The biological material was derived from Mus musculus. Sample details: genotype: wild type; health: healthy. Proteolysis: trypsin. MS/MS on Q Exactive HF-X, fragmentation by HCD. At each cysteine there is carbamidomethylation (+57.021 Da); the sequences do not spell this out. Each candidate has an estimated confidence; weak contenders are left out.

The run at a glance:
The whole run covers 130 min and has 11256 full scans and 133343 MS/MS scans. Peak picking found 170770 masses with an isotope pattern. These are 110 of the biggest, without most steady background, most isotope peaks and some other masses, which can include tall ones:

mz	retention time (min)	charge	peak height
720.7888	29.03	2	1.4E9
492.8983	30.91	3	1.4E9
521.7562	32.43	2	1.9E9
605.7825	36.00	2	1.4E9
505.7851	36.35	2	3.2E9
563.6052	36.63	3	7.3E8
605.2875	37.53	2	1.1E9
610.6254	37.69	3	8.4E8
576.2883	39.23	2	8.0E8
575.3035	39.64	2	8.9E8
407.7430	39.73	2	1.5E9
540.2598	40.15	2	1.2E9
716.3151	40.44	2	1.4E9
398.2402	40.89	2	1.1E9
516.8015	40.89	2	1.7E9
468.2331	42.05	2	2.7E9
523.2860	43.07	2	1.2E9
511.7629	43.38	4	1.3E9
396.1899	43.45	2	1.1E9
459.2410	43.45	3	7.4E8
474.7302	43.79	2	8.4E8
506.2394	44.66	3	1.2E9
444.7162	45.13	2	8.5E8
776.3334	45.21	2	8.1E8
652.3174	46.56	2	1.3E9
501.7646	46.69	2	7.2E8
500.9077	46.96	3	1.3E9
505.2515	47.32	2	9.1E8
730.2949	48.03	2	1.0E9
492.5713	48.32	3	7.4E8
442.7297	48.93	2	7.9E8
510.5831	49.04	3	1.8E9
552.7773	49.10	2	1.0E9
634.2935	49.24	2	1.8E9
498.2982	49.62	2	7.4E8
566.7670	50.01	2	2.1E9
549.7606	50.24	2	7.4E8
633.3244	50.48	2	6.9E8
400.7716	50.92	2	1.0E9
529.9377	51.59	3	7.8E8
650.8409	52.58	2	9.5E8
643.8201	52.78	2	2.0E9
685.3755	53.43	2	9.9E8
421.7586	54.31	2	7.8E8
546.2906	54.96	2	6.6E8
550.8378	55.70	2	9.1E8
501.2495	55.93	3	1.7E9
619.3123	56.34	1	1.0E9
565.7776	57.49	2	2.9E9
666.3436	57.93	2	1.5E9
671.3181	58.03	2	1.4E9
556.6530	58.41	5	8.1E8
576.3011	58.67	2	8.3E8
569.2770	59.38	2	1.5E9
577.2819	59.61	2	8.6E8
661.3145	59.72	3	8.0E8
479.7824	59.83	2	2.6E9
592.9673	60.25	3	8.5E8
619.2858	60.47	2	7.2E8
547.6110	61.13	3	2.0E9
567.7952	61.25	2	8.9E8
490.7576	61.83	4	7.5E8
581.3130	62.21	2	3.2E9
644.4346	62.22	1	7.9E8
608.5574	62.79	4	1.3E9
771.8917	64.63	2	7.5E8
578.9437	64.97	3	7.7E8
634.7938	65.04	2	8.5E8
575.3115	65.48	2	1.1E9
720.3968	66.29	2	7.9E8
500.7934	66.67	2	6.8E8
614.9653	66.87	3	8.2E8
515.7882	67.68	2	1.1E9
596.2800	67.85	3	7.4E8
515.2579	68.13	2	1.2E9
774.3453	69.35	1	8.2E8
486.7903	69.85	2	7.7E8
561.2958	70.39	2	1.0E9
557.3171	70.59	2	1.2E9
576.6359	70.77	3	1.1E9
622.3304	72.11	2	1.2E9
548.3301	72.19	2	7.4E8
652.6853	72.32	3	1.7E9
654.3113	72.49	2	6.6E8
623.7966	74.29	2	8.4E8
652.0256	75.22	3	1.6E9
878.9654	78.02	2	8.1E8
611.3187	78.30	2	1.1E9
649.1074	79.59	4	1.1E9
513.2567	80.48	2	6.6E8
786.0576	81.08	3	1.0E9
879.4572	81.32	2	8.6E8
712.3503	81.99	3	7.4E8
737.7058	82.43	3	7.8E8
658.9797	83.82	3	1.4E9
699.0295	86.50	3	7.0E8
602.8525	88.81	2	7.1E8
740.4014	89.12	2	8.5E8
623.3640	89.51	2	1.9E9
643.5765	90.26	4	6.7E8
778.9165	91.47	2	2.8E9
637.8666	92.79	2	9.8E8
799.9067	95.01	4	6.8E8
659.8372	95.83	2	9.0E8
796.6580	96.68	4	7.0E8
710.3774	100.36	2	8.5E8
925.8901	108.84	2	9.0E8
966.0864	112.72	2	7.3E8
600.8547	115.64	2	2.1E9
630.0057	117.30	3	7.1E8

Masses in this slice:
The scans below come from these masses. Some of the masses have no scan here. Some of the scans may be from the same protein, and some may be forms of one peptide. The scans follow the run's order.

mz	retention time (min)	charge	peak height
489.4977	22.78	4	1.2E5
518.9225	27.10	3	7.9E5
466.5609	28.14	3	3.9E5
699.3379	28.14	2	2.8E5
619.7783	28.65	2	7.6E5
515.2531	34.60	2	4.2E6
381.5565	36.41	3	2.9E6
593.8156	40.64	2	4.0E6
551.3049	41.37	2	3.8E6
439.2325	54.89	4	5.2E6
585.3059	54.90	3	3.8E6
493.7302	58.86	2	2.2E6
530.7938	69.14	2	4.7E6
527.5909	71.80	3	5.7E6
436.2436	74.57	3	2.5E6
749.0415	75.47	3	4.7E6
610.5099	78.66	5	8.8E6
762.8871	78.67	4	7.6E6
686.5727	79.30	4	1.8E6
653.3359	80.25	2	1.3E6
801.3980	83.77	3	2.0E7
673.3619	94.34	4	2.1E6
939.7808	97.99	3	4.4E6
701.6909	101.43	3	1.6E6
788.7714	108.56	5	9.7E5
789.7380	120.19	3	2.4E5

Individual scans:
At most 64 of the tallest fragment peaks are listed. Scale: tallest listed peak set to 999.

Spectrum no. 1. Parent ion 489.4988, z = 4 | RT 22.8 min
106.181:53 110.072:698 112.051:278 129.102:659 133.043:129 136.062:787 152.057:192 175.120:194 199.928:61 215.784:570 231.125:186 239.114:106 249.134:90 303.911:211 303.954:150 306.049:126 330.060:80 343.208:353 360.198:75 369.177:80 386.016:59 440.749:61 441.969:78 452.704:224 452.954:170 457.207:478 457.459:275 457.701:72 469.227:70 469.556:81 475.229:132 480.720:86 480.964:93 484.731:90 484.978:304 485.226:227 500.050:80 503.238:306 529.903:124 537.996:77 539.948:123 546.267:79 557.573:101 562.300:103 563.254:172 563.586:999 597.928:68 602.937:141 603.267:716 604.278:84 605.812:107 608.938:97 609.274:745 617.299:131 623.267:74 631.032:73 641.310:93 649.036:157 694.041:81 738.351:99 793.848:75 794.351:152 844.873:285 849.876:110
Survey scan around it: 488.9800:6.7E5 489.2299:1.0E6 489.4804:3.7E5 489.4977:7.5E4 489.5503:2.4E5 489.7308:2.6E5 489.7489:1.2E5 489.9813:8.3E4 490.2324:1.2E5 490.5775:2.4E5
Annotation: y1 = 175.120 | y4 = 360.198 | y5 = 475.229 | y6 = 546.267 | y7 = 617.299 | b9^2+ = 440.749 | b11^2+ = 562.300 | b12^2+ = 605.812 | y5-18 = 457.207
ID: KPTRPAAASQDSQAADGAGR
Assignment confidence: high
From: KN motif and ankyrin repeat domain-containing protein 2 (Kank2, Q8BX02)

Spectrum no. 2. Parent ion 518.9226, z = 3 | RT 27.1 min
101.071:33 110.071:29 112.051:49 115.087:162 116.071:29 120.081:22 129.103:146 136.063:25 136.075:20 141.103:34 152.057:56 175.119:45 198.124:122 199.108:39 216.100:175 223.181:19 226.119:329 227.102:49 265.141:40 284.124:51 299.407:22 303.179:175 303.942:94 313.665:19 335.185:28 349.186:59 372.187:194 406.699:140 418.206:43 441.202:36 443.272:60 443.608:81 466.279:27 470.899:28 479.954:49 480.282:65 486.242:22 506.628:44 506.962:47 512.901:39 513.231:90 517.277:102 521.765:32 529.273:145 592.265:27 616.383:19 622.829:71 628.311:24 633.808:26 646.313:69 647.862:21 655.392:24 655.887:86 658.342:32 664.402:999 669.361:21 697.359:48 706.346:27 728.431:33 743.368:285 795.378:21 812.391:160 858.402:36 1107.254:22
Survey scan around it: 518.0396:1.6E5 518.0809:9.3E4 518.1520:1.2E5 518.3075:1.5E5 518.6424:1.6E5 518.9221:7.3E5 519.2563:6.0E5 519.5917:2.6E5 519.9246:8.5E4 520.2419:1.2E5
Annotation: y1 = 175.119 | y2 = 303.179 | y3 = 418.206 | y4 = 517.277 | y5 = 646.313 | y6 = 743.368 | y6^2+ = 372.187 | y7 = 858.402 | b4 = 529.273 | b4^2+ = 265.141 | b5^2+ = 313.665 | b6 = 697.359 | b6^2+ = 349.186 | b7 = 812.391 | b7^2+ = 406.699 | y5-18 = 628.311 | b7-17 = 795.378 | internal DPA = 284.124 | internal DPEV = 441.202 | imm(Q) = 101.071
ID: RKEDPADPEVN[+0.9840]QR
Assignment confidence: very high
From: KN motif and ankyrin repeat domain-containing protein 2 (Kank2, Q8BX02)

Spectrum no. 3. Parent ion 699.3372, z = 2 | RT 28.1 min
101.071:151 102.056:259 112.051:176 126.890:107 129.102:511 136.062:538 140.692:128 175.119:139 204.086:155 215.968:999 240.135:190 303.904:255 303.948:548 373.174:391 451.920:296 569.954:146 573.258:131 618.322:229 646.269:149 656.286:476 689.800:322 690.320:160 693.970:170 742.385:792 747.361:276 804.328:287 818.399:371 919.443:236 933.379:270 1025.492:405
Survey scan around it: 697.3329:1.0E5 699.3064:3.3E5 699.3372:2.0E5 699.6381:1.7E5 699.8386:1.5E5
Annotation: y1 = 175.119 | y6 = 742.385 | y9 = 1025.492 | b3 = 373.174 | b6 = 656.286 | b2-18 = 240.135 | precursor-18^2+ = 690.320 | imm(Q) = 101.071 | imm(E) = 102.056
ID: KEDPADPEVNQR
Assignment confidence: high
From: KN motif and ankyrin repeat domain-containing protein 2 (Kank2, Q8BX02)

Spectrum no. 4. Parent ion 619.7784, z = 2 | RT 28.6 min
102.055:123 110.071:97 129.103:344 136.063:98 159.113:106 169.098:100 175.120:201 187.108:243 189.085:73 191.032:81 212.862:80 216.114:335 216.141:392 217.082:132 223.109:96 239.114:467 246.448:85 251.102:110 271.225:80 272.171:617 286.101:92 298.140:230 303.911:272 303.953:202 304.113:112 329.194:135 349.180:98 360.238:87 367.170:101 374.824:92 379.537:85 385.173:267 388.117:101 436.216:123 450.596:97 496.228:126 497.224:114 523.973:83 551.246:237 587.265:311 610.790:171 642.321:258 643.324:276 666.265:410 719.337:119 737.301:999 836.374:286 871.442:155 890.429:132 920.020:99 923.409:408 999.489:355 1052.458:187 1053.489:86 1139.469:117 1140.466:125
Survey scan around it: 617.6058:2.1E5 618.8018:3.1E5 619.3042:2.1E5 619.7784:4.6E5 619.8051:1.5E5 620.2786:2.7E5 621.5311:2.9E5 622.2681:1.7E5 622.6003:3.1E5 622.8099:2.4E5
Annotation: y1 = 175.120 | y3 = 349.180 | y4 = 436.216 | y5 = 551.246 | y6 = 666.265 | y7 = 737.301 | y8 = 836.374 | y9 = 923.409 | y10 = 1052.458 | y11 = 1139.469 | b2 = 187.108 | b2-18 = 169.098 | b3-18 = 298.140 | b4-18 = 385.173 | a2 = 159.113 | internal SES = 304.113 | imm(E) = 102.055 | y11 13C = 1140.466
ID: VSESVADDSSSR
Assignment confidence: very high
From: Lysine-specific demethylase 3B (Kdm3b, Q6ZPY7)

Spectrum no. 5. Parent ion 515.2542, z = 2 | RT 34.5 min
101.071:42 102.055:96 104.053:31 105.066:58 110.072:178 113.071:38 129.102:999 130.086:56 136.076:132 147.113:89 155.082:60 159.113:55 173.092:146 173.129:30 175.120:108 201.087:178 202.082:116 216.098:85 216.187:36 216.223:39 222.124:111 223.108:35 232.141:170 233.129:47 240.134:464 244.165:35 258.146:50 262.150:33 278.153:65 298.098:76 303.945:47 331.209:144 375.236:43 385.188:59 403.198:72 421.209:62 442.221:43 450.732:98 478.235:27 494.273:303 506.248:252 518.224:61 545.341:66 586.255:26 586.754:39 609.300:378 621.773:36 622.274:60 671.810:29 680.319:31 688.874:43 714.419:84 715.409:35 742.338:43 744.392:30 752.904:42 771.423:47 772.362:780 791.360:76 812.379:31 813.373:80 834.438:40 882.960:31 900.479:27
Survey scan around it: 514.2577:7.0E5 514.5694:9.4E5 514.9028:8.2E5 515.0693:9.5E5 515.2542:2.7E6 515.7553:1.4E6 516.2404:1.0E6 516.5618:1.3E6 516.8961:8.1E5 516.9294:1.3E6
Annotation: y1 = 175.120 | y2 = 232.141 | y3 = 331.209 | y4 = 494.273 | y5 = 609.300 | y6 = 772.362 | y7^2+ = 450.732 | b2 = 258.146 | b3 = 421.209 | y7-17^2+ = 442.221 | b2-18 = 240.134 | b3-18 = 403.198 | b4-18 = 518.224 | a1 = 102.055 | precursor-18^2+ = 506.248 | imm(Y) = 136.076
ID: EKYDYVGR
Assignment confidence: very high
From: Membrane-associated progesterone receptor component 2 (Pgrmc2, Q80UU9)

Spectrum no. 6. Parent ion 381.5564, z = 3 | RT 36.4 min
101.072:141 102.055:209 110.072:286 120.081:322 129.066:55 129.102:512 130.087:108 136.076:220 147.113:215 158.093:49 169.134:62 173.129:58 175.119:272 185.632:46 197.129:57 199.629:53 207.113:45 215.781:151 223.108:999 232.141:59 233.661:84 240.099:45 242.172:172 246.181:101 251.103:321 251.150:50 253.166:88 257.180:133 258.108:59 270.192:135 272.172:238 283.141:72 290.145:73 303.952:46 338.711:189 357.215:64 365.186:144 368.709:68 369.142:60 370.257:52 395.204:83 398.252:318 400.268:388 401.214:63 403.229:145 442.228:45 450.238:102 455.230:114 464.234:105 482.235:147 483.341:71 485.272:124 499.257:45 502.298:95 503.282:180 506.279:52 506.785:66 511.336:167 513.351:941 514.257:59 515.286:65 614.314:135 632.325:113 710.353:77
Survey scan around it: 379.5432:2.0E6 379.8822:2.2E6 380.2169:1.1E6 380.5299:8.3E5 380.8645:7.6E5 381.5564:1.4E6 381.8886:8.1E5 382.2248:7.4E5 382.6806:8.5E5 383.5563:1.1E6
Annotation: y1 = 147.113 | y2 = 246.181 | y4 = 503.282 | y5 = 632.325 | y8^2+ = 515.286 | b2 = 270.192 | b3 = 398.252 | b3^2+ = 199.629 | b4 = 511.336 | y1-18 = 129.102 | y1-17 = 130.087 | y3-17 = 357.215 | y4-18 = 485.272 | y5-18 = 614.314 | y8-18^2+ = 506.279 | b2-17 = 253.166 | a3 = 370.257 | a4 = 483.341 | imm(Q) = 101.072 | imm(E) = 102.055
ID: LRQLEEQVK
Assignment confidence: very high
From: KN motif and ankyrin repeat domain-containing protein 2 (Kank2, Q8BX02)

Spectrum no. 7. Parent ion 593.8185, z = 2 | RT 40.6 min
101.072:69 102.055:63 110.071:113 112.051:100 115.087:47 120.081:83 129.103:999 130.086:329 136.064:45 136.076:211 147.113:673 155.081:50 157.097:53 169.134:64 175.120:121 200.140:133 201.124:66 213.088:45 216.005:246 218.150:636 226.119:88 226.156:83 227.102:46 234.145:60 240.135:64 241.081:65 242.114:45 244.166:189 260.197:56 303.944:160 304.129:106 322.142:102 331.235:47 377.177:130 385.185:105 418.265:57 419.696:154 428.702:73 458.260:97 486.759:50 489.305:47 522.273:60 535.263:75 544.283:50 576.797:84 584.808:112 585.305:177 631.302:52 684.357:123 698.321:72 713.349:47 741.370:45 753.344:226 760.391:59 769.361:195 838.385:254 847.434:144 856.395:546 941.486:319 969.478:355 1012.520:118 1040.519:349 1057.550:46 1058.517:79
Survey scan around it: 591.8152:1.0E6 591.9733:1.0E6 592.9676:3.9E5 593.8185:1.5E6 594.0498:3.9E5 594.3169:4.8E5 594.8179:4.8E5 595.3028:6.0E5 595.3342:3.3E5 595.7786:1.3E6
Annotation: y1 = 147.113 | y2 = 218.150 | y3 = 331.235 | y4 = 418.265 | y5 = 489.305 | b4 = 535.263 | b5 = 698.321 | b6 = 769.361 | b6^2+ = 385.185 | b7 = 856.395 | b7^2+ = 428.702 | b8 = 969.478 | b9 = 1040.519 | y1-18 = 129.103 | y1-17 = 130.086 | y2-18 = 200.140 | y2-17 = 201.124 | y9-18 = 1012.520 | b7-18 = 838.385 | b7-18^2+ = 419.696 | a6 = 741.370 | a8 = 941.486 | precursor-18^2+ = 584.808 | precursor-17^2+ = 585.305 | internal YAS-18 = 304.129 | internal YAS = 322.142 | imm(Y) = 136.076
ID: RNTYYASIAK
Assignment confidence: high
From: Medium-chain specific acyl-CoA dehydrogenase, mitochondrial (Acadm, P45952)

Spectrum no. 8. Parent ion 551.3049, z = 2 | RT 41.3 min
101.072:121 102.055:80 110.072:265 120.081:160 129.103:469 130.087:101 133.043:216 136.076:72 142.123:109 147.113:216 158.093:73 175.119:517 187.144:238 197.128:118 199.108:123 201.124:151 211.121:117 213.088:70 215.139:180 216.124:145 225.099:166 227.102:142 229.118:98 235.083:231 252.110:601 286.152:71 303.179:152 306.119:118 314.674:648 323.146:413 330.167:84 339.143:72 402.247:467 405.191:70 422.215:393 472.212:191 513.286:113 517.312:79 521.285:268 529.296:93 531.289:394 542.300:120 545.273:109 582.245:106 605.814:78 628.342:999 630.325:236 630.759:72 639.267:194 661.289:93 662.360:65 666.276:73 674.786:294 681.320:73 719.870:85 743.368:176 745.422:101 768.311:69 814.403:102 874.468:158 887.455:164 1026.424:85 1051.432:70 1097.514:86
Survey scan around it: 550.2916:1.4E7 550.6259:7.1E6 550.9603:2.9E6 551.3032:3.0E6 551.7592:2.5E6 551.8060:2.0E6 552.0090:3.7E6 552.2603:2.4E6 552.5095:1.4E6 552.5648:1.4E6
Annotation: y1 = 175.119 | y4 = 517.312 | y6 = 745.422 | y7 = 874.468 | b4 = 472.212 | b7 = 814.403 | y1-17 = 158.093 | b2-17 = 211.121 | precursor-18^2+ = 542.300 | imm(Q) = 101.072 | imm(E) = 102.055
ID: AREDITQLR
Assignment confidence: high
From: Caspase-8 (Casp8, O89110)
Probable co-eluting peptide: NHAVVCQGCHNAIDPEVQR [z=4] - b2 = 252.110 | y2 = 303.179 | b3 = 323.146 | y3 = 402.247 | b4 = 422.215 | b5 = 521.285 | y4 = 531.289 | y5 = 628.342 | b6 = 681.320 | y6 = 743.368 | b9 = 1026.424

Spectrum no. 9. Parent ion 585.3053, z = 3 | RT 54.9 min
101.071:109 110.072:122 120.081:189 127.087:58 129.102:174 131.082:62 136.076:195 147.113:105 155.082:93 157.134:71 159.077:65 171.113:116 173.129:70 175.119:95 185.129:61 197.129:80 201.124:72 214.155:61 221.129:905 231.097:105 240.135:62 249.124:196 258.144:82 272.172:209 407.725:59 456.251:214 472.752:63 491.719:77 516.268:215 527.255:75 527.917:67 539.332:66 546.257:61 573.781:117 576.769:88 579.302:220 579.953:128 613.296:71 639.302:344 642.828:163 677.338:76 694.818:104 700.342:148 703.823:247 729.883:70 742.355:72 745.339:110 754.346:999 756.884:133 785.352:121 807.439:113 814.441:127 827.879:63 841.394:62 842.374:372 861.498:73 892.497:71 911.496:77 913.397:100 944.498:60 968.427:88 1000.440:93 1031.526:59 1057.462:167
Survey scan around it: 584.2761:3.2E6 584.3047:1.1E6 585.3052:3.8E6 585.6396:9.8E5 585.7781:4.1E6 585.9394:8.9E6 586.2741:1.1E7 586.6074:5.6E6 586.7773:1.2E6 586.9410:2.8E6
Annotation: y1 = 175.119 | y11^2+ = 642.828 | y12^2+ = 700.342 | y13^2+ = 756.884 | a1 = 101.071 | a2 = 214.155 | precursor-18^3+ = 579.302 | imm(H) = 110.072
ID: QLLDSGVCHVDKLNR
Assignment confidence: high
From: KN motif and ankyrin repeat domain-containing protein 2 (Kank2, Q8BX02)
Probable co-eluting peptide: LGSAGGTDFSMK [z=2] - y1 = 147.113 | b2 = 171.113 | b3 = 258.144 | y7 = 785.352 | y8 = 842.374 | y10 = 1000.440 | y11 = 1057.462

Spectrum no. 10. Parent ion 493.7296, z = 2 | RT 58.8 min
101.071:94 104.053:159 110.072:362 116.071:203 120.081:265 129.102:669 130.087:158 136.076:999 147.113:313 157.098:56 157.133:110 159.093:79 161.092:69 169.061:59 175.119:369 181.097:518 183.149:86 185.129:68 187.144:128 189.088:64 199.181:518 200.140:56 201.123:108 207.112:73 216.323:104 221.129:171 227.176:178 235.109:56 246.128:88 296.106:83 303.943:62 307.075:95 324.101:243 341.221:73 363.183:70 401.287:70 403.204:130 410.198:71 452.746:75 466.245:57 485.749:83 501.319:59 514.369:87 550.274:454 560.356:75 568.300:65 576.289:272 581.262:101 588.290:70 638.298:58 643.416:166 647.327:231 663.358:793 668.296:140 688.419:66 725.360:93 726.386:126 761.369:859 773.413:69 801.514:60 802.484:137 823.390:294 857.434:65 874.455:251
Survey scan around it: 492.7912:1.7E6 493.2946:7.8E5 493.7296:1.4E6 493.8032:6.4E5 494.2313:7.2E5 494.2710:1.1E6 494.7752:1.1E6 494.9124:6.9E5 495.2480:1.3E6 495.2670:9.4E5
Annotation: y1 = 175.119 | y3 = 403.204 | y4 = 550.274 | y5 = 663.358 | y6 = 823.390 | b2 = 324.101 | a2 = 296.106 | imm(F) = 120.081 | imm(Y) = 136.076
ID: YCLFNNR
Assignment confidence: very high
From: GTPase IMAP family member 4 (Gimap4, Q99JY3)
Probable co-eluting peptide: ILNAGAWSR [z=2] - b2 = 227.176 | b3 = 341.221 | y5 = 576.289 | y6 = 647.327 | y7 = 761.369 | y8 = 874.455

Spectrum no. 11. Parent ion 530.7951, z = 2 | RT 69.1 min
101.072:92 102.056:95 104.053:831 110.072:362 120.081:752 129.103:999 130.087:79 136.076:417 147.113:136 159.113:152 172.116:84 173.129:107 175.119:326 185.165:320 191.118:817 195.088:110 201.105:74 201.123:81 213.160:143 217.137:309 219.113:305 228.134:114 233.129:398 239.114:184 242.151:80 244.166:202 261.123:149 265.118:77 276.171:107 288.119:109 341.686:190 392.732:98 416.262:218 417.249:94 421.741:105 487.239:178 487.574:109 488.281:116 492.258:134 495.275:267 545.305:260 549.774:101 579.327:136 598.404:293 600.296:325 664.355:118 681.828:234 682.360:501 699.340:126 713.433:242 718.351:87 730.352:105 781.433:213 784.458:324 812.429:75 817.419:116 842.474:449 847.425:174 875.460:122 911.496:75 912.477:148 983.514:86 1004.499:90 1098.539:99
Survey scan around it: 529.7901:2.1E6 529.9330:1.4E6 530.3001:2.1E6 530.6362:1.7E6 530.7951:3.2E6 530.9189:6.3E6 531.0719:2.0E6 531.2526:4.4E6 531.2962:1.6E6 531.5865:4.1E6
Annotation: y1 = 147.113 | y2 = 244.166 | y5 = 598.404 | y6 = 713.433 | y7 = 842.474 | y7^2+ = 421.741 | y8^2+ = 495.275 | b2 = 219.113 | b6 = 718.351 | b7 = 817.419 | y1-18 = 129.103 | y1-17 = 130.087 | b2-18 = 201.105 | a2 = 191.118 | imm(E) = 102.056 | imm(F) = 120.081
ID: AFEDVRVPK
Assignment confidence: very high
From: Medium-chain specific acyl-CoA dehydrogenase, mitochondrial (Acadm, P45952)

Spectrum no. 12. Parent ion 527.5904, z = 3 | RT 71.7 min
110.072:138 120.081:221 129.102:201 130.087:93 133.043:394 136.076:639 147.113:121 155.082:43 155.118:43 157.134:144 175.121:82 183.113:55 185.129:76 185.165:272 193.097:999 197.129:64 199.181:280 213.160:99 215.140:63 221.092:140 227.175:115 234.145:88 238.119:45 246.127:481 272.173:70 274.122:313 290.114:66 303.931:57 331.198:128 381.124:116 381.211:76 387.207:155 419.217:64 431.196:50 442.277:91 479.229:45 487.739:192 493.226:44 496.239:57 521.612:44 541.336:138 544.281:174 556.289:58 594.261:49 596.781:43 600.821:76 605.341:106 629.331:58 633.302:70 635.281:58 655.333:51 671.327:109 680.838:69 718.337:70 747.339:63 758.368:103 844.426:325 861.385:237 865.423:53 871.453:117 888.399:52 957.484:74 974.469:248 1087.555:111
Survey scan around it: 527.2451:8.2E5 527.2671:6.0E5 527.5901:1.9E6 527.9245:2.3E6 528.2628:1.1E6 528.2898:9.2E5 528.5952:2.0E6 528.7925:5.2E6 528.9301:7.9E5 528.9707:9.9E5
Annotation: y1 = 147.113 | y2 = 234.145 | y3 = 381.211 | y4 = 496.239 | y5 = 633.302 | y6 = 747.339 | y7 = 861.385 | y7^2+ = 431.196 | y8 = 974.469 | y8^2+ = 487.739 | y9 = 1087.555 | y9^2+ = 544.281 | y10^2+ = 600.821 | y11^2+ = 680.838 | b2 = 221.092 | b3 = 381.124 | y1-18 = 129.102 | y1-17 = 130.087 | y8-17^2+ = 479.229 | a2 = 193.097 | internal LI-28 = 199.181 | internal LI = 227.175 | internal CL-28 = 246.127 | internal CL = 274.122 | internal CLI = 387.207 | imm(H) = 110.072 | imm(F) = 120.081 | imm(C(cam)) = 133.043 | imm(Y) = 136.076
ID: GYCLIINNHDFSK
Assignment confidence: very high
From: Caspase-8 (Casp8, O89110)

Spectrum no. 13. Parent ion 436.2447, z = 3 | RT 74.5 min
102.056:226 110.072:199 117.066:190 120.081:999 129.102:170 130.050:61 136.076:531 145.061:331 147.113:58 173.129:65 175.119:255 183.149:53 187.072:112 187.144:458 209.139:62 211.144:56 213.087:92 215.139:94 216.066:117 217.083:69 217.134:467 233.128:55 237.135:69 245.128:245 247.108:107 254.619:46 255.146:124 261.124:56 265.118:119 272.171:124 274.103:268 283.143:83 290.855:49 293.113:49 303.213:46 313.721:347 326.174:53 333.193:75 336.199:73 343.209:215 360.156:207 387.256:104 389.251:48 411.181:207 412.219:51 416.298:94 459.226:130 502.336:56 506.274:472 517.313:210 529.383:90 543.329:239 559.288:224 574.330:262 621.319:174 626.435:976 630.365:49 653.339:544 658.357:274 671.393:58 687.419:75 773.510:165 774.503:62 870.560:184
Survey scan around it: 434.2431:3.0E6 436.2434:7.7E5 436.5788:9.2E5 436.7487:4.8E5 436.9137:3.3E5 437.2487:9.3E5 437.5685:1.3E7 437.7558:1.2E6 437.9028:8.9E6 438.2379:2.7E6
Annotation: y1 = 175.119 | y2 = 303.213 | y3 = 416.298 | y4 = 529.383 | y5 = 626.435 | y5^2+ = 313.721 | y6 = 773.510 | y6^2+ = 387.256 | y7 = 870.560 | y8^2+ = 517.313 | b2 = 145.061 | b3 = 274.103 | a2 = 117.066 | internal PL-28 = 183.149 | internal GE = 187.072 | internal PL = 211.144 | internal PF-28 = 217.134 | internal YP-28 = 233.128 | internal PF = 245.128 | internal YP = 261.124 | internal EY-28 = 265.118 | internal EY = 293.113 | imm(E) = 102.056 | imm(F) = 120.081 | imm(Y) = 136.076
ID: SGEYPFPLIKR
Assignment confidence: very high
From: Medium-chain specific acyl-CoA dehydrogenase, mitochondrial (Acadm, P45952)

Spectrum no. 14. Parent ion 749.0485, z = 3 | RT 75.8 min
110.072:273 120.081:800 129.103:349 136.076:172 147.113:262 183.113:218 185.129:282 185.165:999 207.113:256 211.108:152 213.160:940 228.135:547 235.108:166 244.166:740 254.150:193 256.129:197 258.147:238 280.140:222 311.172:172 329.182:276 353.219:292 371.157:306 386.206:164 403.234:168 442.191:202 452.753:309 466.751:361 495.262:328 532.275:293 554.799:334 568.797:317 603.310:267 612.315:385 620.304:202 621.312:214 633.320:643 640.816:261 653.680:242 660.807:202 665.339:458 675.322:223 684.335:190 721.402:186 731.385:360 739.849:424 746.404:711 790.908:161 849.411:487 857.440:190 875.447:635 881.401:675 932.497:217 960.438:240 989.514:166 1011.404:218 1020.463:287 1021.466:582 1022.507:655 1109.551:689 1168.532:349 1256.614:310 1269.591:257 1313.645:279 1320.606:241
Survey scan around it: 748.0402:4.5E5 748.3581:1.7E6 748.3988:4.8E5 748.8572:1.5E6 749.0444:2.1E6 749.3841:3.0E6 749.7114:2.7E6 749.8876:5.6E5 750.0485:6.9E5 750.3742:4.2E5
Annotation: y1 = 147.113 | y3 = 403.234 | y4 = 532.275 | y5 = 633.320 | y6 = 746.404 | y7 = 875.447 | y8 = 1022.507 | y9 = 1109.551 | y10 = 1256.614 | y11 = 1313.645 | y14^2+ = 790.908 | b3 = 280.140 | b6 = 665.339 | b9 = 932.497 | b9^2+ = 466.751 | b10 = 989.514 | b10^2+ = 495.262 | b11^2+ = 568.797 | b12^2+ = 612.315 | b16^2+ = 857.440 | y1-18 = 129.103 | y2-17 = 258.147 | y3-17 = 386.206 | y10-17^2+ = 620.304 | b12-18^2+ = 603.310 | internal FS-28 = 207.113 | internal GLG = 228.135 | internal FS = 235.108 | imm(H) = 110.072 | imm(F) = 120.081
ID: AAHKQEPGLGFSFELTEQQK
Assignment confidence: very high
From: Medium-chain specific acyl-CoA dehydrogenase, mitochondrial (Acadm, P45952)

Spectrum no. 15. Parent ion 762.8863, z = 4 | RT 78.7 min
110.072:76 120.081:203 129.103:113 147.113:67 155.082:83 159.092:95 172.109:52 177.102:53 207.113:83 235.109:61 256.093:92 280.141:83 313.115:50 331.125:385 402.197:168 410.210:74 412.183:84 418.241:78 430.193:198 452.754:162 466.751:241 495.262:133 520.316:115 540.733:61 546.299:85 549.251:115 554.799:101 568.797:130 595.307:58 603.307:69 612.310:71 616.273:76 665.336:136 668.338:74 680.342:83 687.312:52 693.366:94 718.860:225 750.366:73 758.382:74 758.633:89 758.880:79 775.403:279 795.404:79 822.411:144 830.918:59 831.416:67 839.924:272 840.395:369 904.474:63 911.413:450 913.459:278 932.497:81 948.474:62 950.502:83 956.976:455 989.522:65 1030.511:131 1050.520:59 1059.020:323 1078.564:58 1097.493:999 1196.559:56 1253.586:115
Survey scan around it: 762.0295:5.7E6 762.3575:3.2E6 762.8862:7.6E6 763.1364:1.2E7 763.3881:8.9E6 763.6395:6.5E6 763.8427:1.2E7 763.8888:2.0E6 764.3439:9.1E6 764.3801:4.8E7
Against scan 14, the neutral mass is about 803.39 Da heavier. Recurring here: that scan's b3, b6, b9, b9^2+, b10, b10^2+, b11^2+ and b12^2+. Moved by the same mass: scan 14's y1 to 950.502 (y8 here).
Annotation: y4 = 418.241 | y5 = 546.299 | y6 = 693.366 | y7 = 822.411 | y8 = 950.502 | y9 = 1078.564 | y11^2+ = 668.338 | y12^2+ = 718.860 | y13^2+ = 775.403 | y14^2+ = 839.924 | y15^2+ = 913.459 | y16^2+ = 956.976 | y17^2+ = 1030.511 | y18^2+ = 1059.020 | y21^3+ = 795.404 | b3 = 280.141 | b6 = 665.336 | b8^2+ = 410.210 | b9 = 932.497 | b9^2+ = 466.751 | b10 = 989.522 | b10^2+ = 495.262 | b11^2+ = 568.797 | b12^2+ = 612.310 | b14^2+ = 750.366 | y10-17^2+ = 595.307 | y14-18^2+ = 830.918 | y14-17^2+ = 831.416 | b12-18^2+ = 603.307 | precursor-18^4+ = 758.382 | precursor-17^4+ = 758.633 | internal PG = 155.082 | internal FS-28 = 207.113 | internal FS = 235.109 | internal QEPG = 412.183 | imm(H) = 110.072 | imm(F) = 120.081 | precursor-17^4+ 13C = 758.880
ID: AAHKQEPGLGFSFELTEQQKEFQATAR
Assignment confidence: very high
From: Medium-chain specific acyl-CoA dehydrogenase, mitochondrial (Acadm, P45952)
Probable co-eluting peptide: DSAGVWACCPYLK [z=2] - y1 = 147.113 | b4 = 331.125 | b5 = 430.193 | y4 = 520.316 | b6 = 616.273 | y5 = 680.342 | b7 = 687.312 | y7 = 911.413 | y8 = 1097.493 | y9 = 1196.559 | y10 = 1253.586

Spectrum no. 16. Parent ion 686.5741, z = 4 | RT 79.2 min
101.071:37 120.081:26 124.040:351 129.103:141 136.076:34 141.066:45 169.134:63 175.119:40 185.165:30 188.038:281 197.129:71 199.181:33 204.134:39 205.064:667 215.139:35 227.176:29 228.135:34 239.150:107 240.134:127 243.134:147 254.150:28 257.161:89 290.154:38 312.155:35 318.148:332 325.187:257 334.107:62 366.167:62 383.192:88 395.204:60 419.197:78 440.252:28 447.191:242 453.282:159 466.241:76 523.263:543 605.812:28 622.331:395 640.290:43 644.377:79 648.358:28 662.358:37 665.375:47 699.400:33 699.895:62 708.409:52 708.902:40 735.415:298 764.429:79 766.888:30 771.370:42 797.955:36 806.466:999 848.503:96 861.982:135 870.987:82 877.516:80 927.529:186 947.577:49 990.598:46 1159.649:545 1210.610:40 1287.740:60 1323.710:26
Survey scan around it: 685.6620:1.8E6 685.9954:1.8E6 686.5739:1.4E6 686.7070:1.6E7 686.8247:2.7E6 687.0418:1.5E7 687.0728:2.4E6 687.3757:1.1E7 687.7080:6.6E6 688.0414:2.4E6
Annotation: y2 = 204.134 | y6 = 640.290 | y15^2+ = 766.888 | y1-18 = 129.103 | imm(F) = 120.081 | imm(Y) = 136.076
ID: NKDCFICCILSHGDKGVVYGTDGK
Assignment confidence: low
From: Caspase-8 (Casp8, O89110), if the peptide is right

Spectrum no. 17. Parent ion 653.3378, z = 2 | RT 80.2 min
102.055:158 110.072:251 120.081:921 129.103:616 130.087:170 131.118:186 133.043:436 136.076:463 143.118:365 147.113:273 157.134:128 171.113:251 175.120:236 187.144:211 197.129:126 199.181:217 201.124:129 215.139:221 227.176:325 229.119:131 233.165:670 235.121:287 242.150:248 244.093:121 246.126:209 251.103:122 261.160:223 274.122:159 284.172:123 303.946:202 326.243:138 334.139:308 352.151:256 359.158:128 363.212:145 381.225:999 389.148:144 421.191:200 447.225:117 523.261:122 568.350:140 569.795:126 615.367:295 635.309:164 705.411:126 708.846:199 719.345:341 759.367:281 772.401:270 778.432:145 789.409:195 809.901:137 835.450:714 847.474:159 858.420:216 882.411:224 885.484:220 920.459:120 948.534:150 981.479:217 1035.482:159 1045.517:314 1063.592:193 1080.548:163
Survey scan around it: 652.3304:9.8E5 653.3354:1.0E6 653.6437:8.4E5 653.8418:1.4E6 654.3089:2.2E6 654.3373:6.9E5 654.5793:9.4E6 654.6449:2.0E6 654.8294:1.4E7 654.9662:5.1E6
Annotation: y1 = 147.113 | y2 = 284.172 | y3 = 381.225 | y6 = 772.401 | y7 = 885.484 | y8 = 1045.517 | y8^2+ = 523.261 | b2 = 261.160 | b3 = 421.191 | y1-18 = 129.103 | y1-17 = 130.087 | y3-18 = 363.212 | a2 = 233.165 | internal CLD = 389.148 | imm(H) = 110.072 | imm(F) = 120.081 | imm(C(cam)) = 133.043 | imm(Y) = 136.076
ID: FLCLDYIPHK
Assignment confidence: very high
From: Caspase-8 (Casp8, O89110)

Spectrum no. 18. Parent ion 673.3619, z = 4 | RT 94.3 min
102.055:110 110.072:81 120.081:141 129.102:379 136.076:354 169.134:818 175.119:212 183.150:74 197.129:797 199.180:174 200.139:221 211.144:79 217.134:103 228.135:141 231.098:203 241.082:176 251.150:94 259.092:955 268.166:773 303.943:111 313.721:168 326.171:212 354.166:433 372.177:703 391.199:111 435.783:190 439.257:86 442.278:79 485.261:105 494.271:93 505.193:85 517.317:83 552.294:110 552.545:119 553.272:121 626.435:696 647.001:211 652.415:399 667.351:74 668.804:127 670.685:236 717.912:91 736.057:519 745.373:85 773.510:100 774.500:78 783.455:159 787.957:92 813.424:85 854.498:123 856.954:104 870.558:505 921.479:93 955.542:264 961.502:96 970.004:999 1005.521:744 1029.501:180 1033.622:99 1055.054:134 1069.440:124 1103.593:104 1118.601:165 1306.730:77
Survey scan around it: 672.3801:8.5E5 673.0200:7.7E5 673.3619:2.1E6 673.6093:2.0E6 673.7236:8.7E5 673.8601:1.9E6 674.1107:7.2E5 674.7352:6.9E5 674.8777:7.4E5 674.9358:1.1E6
Compared with scan 13, the neutral mass is about 1383.71 Da heavier. The peaks in common include scan 13's y1, y5, y5^2+, y6, y7 and y8^2+.
Annotation: y1 = 175.119 | y5 = 626.435 | y5^2+ = 313.721 | y6 = 773.510 | y7 = 870.558 | y7^2+ = 435.783 | y8 = 1033.622 | y8^2+ = 517.317 | y11 = 1306.730 | y12^2+ = 717.912 | y14^2+ = 856.954 | y15^2+ = 921.479 | y16^2+ = 970.004 | y16^3+ = 647.001 | y17^2+ = 1005.521 | y17^3+ = 670.685 | y18^2+ = 1055.054 | y19^2+ = 1103.593 | y19^3+ = 736.057 | b2 = 259.092 | b3 = 372.177 | b4 = 485.261 | y3-17^2+ = 200.139 | b2-18 = 241.082 | b3-18 = 354.166 | a1 = 102.055 | a2 = 231.098 | internal PV-28 = 169.134 | internal IP-28 = 183.150 | internal PV = 197.129 | internal IP = 211.144 | internal PVA = 268.166 | internal PEYD = 505.193 | imm(F) = 120.081 | imm(Y) = 136.076
ID: EEIIPVAPEYDKSGEYPFPLIKR
Assignment confidence: high
From: Medium-chain specific acyl-CoA dehydrogenase, mitochondrial (Acadm, P45952)

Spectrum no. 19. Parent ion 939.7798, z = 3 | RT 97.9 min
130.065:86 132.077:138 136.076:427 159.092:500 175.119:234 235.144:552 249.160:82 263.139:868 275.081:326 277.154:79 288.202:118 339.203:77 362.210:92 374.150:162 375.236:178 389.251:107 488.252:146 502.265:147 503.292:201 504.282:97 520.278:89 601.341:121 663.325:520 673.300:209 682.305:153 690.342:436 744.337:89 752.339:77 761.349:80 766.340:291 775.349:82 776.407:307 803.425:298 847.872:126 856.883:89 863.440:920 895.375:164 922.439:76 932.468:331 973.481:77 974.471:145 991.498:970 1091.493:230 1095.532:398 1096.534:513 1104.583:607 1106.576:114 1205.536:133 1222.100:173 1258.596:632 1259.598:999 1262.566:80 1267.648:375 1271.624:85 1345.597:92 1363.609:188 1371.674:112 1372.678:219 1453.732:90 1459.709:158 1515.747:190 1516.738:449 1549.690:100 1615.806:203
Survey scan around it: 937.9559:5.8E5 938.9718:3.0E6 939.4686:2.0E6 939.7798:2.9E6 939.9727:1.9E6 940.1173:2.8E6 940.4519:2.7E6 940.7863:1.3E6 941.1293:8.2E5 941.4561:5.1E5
Annotation: y1 = 175.119 | y2 = 288.202 | y3 = 375.236 | y4 = 503.292 | y5 = 663.325 | y6 = 776.407 | y7 = 863.440 | y8 = 991.498 | y9 = 1104.583 | y10 = 1267.648 | y11 = 1453.732 | y20^2+ = 1222.100 | y21^2+ = 1271.624 | b2 = 275.081 | b3 = 374.150 | b7 = 895.375 | b9 = 1091.493 | b10 = 1205.536 | b11 = 1262.566 | b12 = 1363.609 | b12^2+ = 682.305 | b13 = 1549.690 | b13^2+ = 775.349 | b14^2+ = 856.883 | y8-18 = 973.481 | y8-17 = 974.471 | b12-18 = 1345.597 | b12-18^2+ = 673.300 | b13-18^2+ = 766.340 | b14-18^2+ = 847.872 | internal YI-28 = 249.160 | internal YI = 277.154 | imm(Y) = 136.076 | imm(W) = 159.092
ID: NCVSYRDPVNGTWYIQSLCQSLR as its M+1 isotope
Assignment confidence: very high
From: Caspase-8 (Casp8, O89110)

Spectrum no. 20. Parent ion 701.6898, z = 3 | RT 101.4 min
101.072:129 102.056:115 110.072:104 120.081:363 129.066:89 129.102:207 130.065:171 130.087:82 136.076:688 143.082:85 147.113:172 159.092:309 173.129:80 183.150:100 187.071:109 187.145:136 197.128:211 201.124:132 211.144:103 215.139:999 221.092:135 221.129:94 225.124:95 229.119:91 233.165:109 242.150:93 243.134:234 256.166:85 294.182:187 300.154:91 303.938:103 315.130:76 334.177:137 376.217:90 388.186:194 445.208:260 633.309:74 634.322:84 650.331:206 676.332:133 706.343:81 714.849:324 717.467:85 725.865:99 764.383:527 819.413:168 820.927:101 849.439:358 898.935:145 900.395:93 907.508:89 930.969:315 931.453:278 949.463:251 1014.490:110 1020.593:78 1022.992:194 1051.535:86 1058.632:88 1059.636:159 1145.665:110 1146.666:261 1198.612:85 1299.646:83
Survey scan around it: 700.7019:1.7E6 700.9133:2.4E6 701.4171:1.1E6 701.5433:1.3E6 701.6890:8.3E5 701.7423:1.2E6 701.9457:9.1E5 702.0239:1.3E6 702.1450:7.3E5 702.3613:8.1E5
Annotation: y1 = 147.113 | y2 = 294.182 | y5 = 634.322 | y8 = 1051.535 | y9 = 1198.612 | y10 = 1299.646 | y10^2+ = 650.331 | y11^2+ = 714.849 | y12^2+ = 764.383 | y13^2+ = 820.927 | y14^2+ = 849.439 | y15^2+ = 930.969 | b2 = 243.134 | y1-18 = 129.102 | y1-17 = 130.087 | y11-17^2+ = 706.343 | b2-18 = 225.124 | b3-18 = 388.186 | b4-18 = 445.208 | a1 = 102.056 | a2 = 215.139 | internal VE-28 = 201.124 | internal YG = 221.092 | internal VE = 229.119 | internal IYG = 334.177 | imm(F) = 120.081 | imm(Y) = 136.076
ID: EIYGLVETFNFRPNEFK
Assignment confidence: very high
From: ATP synthase mitochondrial F1 complex assembly factor 1 (Atpaf1, Q811I0)

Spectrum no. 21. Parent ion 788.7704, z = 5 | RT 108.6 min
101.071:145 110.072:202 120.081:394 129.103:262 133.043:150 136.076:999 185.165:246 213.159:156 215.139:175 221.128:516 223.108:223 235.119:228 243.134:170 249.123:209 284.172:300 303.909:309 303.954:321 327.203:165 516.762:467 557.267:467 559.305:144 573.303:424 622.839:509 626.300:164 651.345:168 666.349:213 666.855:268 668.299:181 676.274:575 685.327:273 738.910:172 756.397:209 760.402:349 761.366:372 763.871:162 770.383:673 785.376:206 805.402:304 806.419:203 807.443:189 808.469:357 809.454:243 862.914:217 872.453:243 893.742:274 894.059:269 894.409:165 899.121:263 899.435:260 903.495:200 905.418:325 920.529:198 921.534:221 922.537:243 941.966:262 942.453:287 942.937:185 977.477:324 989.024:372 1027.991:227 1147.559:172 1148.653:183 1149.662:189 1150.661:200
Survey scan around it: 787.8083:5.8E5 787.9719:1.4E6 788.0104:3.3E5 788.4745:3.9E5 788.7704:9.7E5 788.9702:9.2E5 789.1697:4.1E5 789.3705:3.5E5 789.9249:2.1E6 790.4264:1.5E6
Annotation: y2 = 284.172 | y5 = 557.267 | y6 = 685.327 | y8 = 905.418 | y10 = 1147.559 | y13^2+ = 763.871 | y16^2+ = 941.966 | y17^2+ = 977.477 | y18^2+ = 1027.991 | b2 = 249.123 | b6 = 756.397 | b8^2+ = 516.762 | b9^2+ = 573.303 | b10^2+ = 622.839 | b11^2+ = 666.349 | b13^2+ = 805.402 | b14^2+ = 862.914 | b15^2+ = 942.937 | b22^3+ = 893.742 | y1-18 = 129.103 | y6-17 = 668.299 | a2 = 221.128 | internal IV-28 = 185.165 | internal IV = 213.159 | internal EL-28 = 215.139 | internal EL = 243.134 | imm(Q) = 101.071 | imm(H) = 110.072 | imm(F) = 120.081 | imm(C(cam)) = 133.043 | imm(Y) = 136.076 | b11^2+ 13C = 666.855
ID: TFKELHFEIVSYDDCTANEIHEILEGYQSADHK as its M+1 isotope
Assignment confidence: very high
From: Caspase-8 (Casp8, O89110)

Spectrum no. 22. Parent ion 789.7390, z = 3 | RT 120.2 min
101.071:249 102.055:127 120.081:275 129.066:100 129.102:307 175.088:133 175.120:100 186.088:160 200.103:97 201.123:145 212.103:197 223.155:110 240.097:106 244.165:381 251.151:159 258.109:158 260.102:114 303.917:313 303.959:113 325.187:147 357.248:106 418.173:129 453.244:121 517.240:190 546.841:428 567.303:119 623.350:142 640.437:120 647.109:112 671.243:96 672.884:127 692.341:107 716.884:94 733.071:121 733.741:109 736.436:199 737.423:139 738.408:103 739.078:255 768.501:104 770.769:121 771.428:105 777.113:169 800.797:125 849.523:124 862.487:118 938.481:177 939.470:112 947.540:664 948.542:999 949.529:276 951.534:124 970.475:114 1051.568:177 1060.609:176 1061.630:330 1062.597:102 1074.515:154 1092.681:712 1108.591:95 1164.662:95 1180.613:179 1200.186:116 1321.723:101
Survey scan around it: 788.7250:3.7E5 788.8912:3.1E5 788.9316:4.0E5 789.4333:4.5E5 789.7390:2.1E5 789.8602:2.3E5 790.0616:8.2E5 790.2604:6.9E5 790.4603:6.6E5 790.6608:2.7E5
Annotation: y1 = 175.120 | y5 = 692.341 | y7 = 938.481 | y8 = 1051.568 | y9 = 1180.613 | b9 = 1074.515 | y12-18^2+ = 738.408 | imm(E) = 102.055 | imm(F) = 120.081
ID: CKLEDDLSLLEIFVEMEKR
Assignment confidence: high
From: Caspase-8 (Casp8, O89110)

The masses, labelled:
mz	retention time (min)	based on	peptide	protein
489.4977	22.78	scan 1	KPTRPAAASQDSQAADGAGR	Kank2
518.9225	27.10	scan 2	RKEDPADPEVN[+0.9840]QR	Kank2
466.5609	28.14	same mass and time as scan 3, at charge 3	KEDPADPEVNQR	Kank2
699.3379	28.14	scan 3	KEDPADPEVNQR	Kank2
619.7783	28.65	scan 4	VSESVADDSSSR	Kdm3b
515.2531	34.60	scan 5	EKYDYVGR	Pgrmc2
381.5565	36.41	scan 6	LRQLEEQVK	Kank2
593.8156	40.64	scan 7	RNTYYASIAK	Acadm
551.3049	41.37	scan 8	AREDITQLR	Casp8
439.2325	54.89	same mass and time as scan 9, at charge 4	QLLDSGVCHVDKLNR	Kank2
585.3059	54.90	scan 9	QLLDSGVCHVDKLNR	Kank2
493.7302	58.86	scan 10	YCLFNNR	Gimap4
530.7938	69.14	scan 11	AFEDVRVPK	Acadm
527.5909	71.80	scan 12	GYCLIINNHDFSK	Casp8
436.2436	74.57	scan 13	SGEYPFPLIKR	Acadm
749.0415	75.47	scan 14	AAHKQEPGLGFSFELTEQQK	Acadm
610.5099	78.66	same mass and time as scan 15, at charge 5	AAHKQEPGLGFSFELTEQQKEFQATAR	Acadm
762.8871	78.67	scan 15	AAHKQEPGLGFSFELTEQQKEFQATAR	Acadm
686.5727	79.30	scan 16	NKDCFICCILSHGDKGVVYGTDGK (uncertain)	Casp8, if the peptide is right
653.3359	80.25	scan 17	FLCLDYIPHK	Casp8
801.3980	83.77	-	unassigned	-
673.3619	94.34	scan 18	EEIIPVAPEYDKSGEYPFPLIKR	Acadm
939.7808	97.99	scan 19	NCVSYRDPVNGTWYIQSLCQSLR as its M+1 isotope	Casp8
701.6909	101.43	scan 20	EIYGLVETFNFRPNEFK	Atpaf1
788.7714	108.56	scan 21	TFKELHFEIVSYDDCTANEIHEILEGYQSADHK as its M+1 isotope	Casp8
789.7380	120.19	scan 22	CKLEDDLSLLEIFVEMEKR	Casp8

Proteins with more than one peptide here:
- Scans 1, 2, 3, 6 and 9: 5 peptides of KN motif and ankyrin repeat domain-containing protein 2 (Kank2, Q8BX02). These scans cover residues 201-209, 452-471, 478-490 and 677-691 of its 843 residues.
- Scans 7, 11, 13, 14, 15 and 18: 6 peptides of Medium-chain specific acyl-CoA dehydrogenase, mitochondrial (Acadm, P45952). These scans cover residues 27-53, 58-80, 251-259 and 349-358 of its 421 residues.
- Scans 8, 12, 17, 19, 21 and 22: 6 peptides of Caspase-8 (Casp8, O89110). These scans cover residues 24-33, 131-149, 236-257, 275-307 and 410-432 of its 480 residues. Scan 16 may belong here too.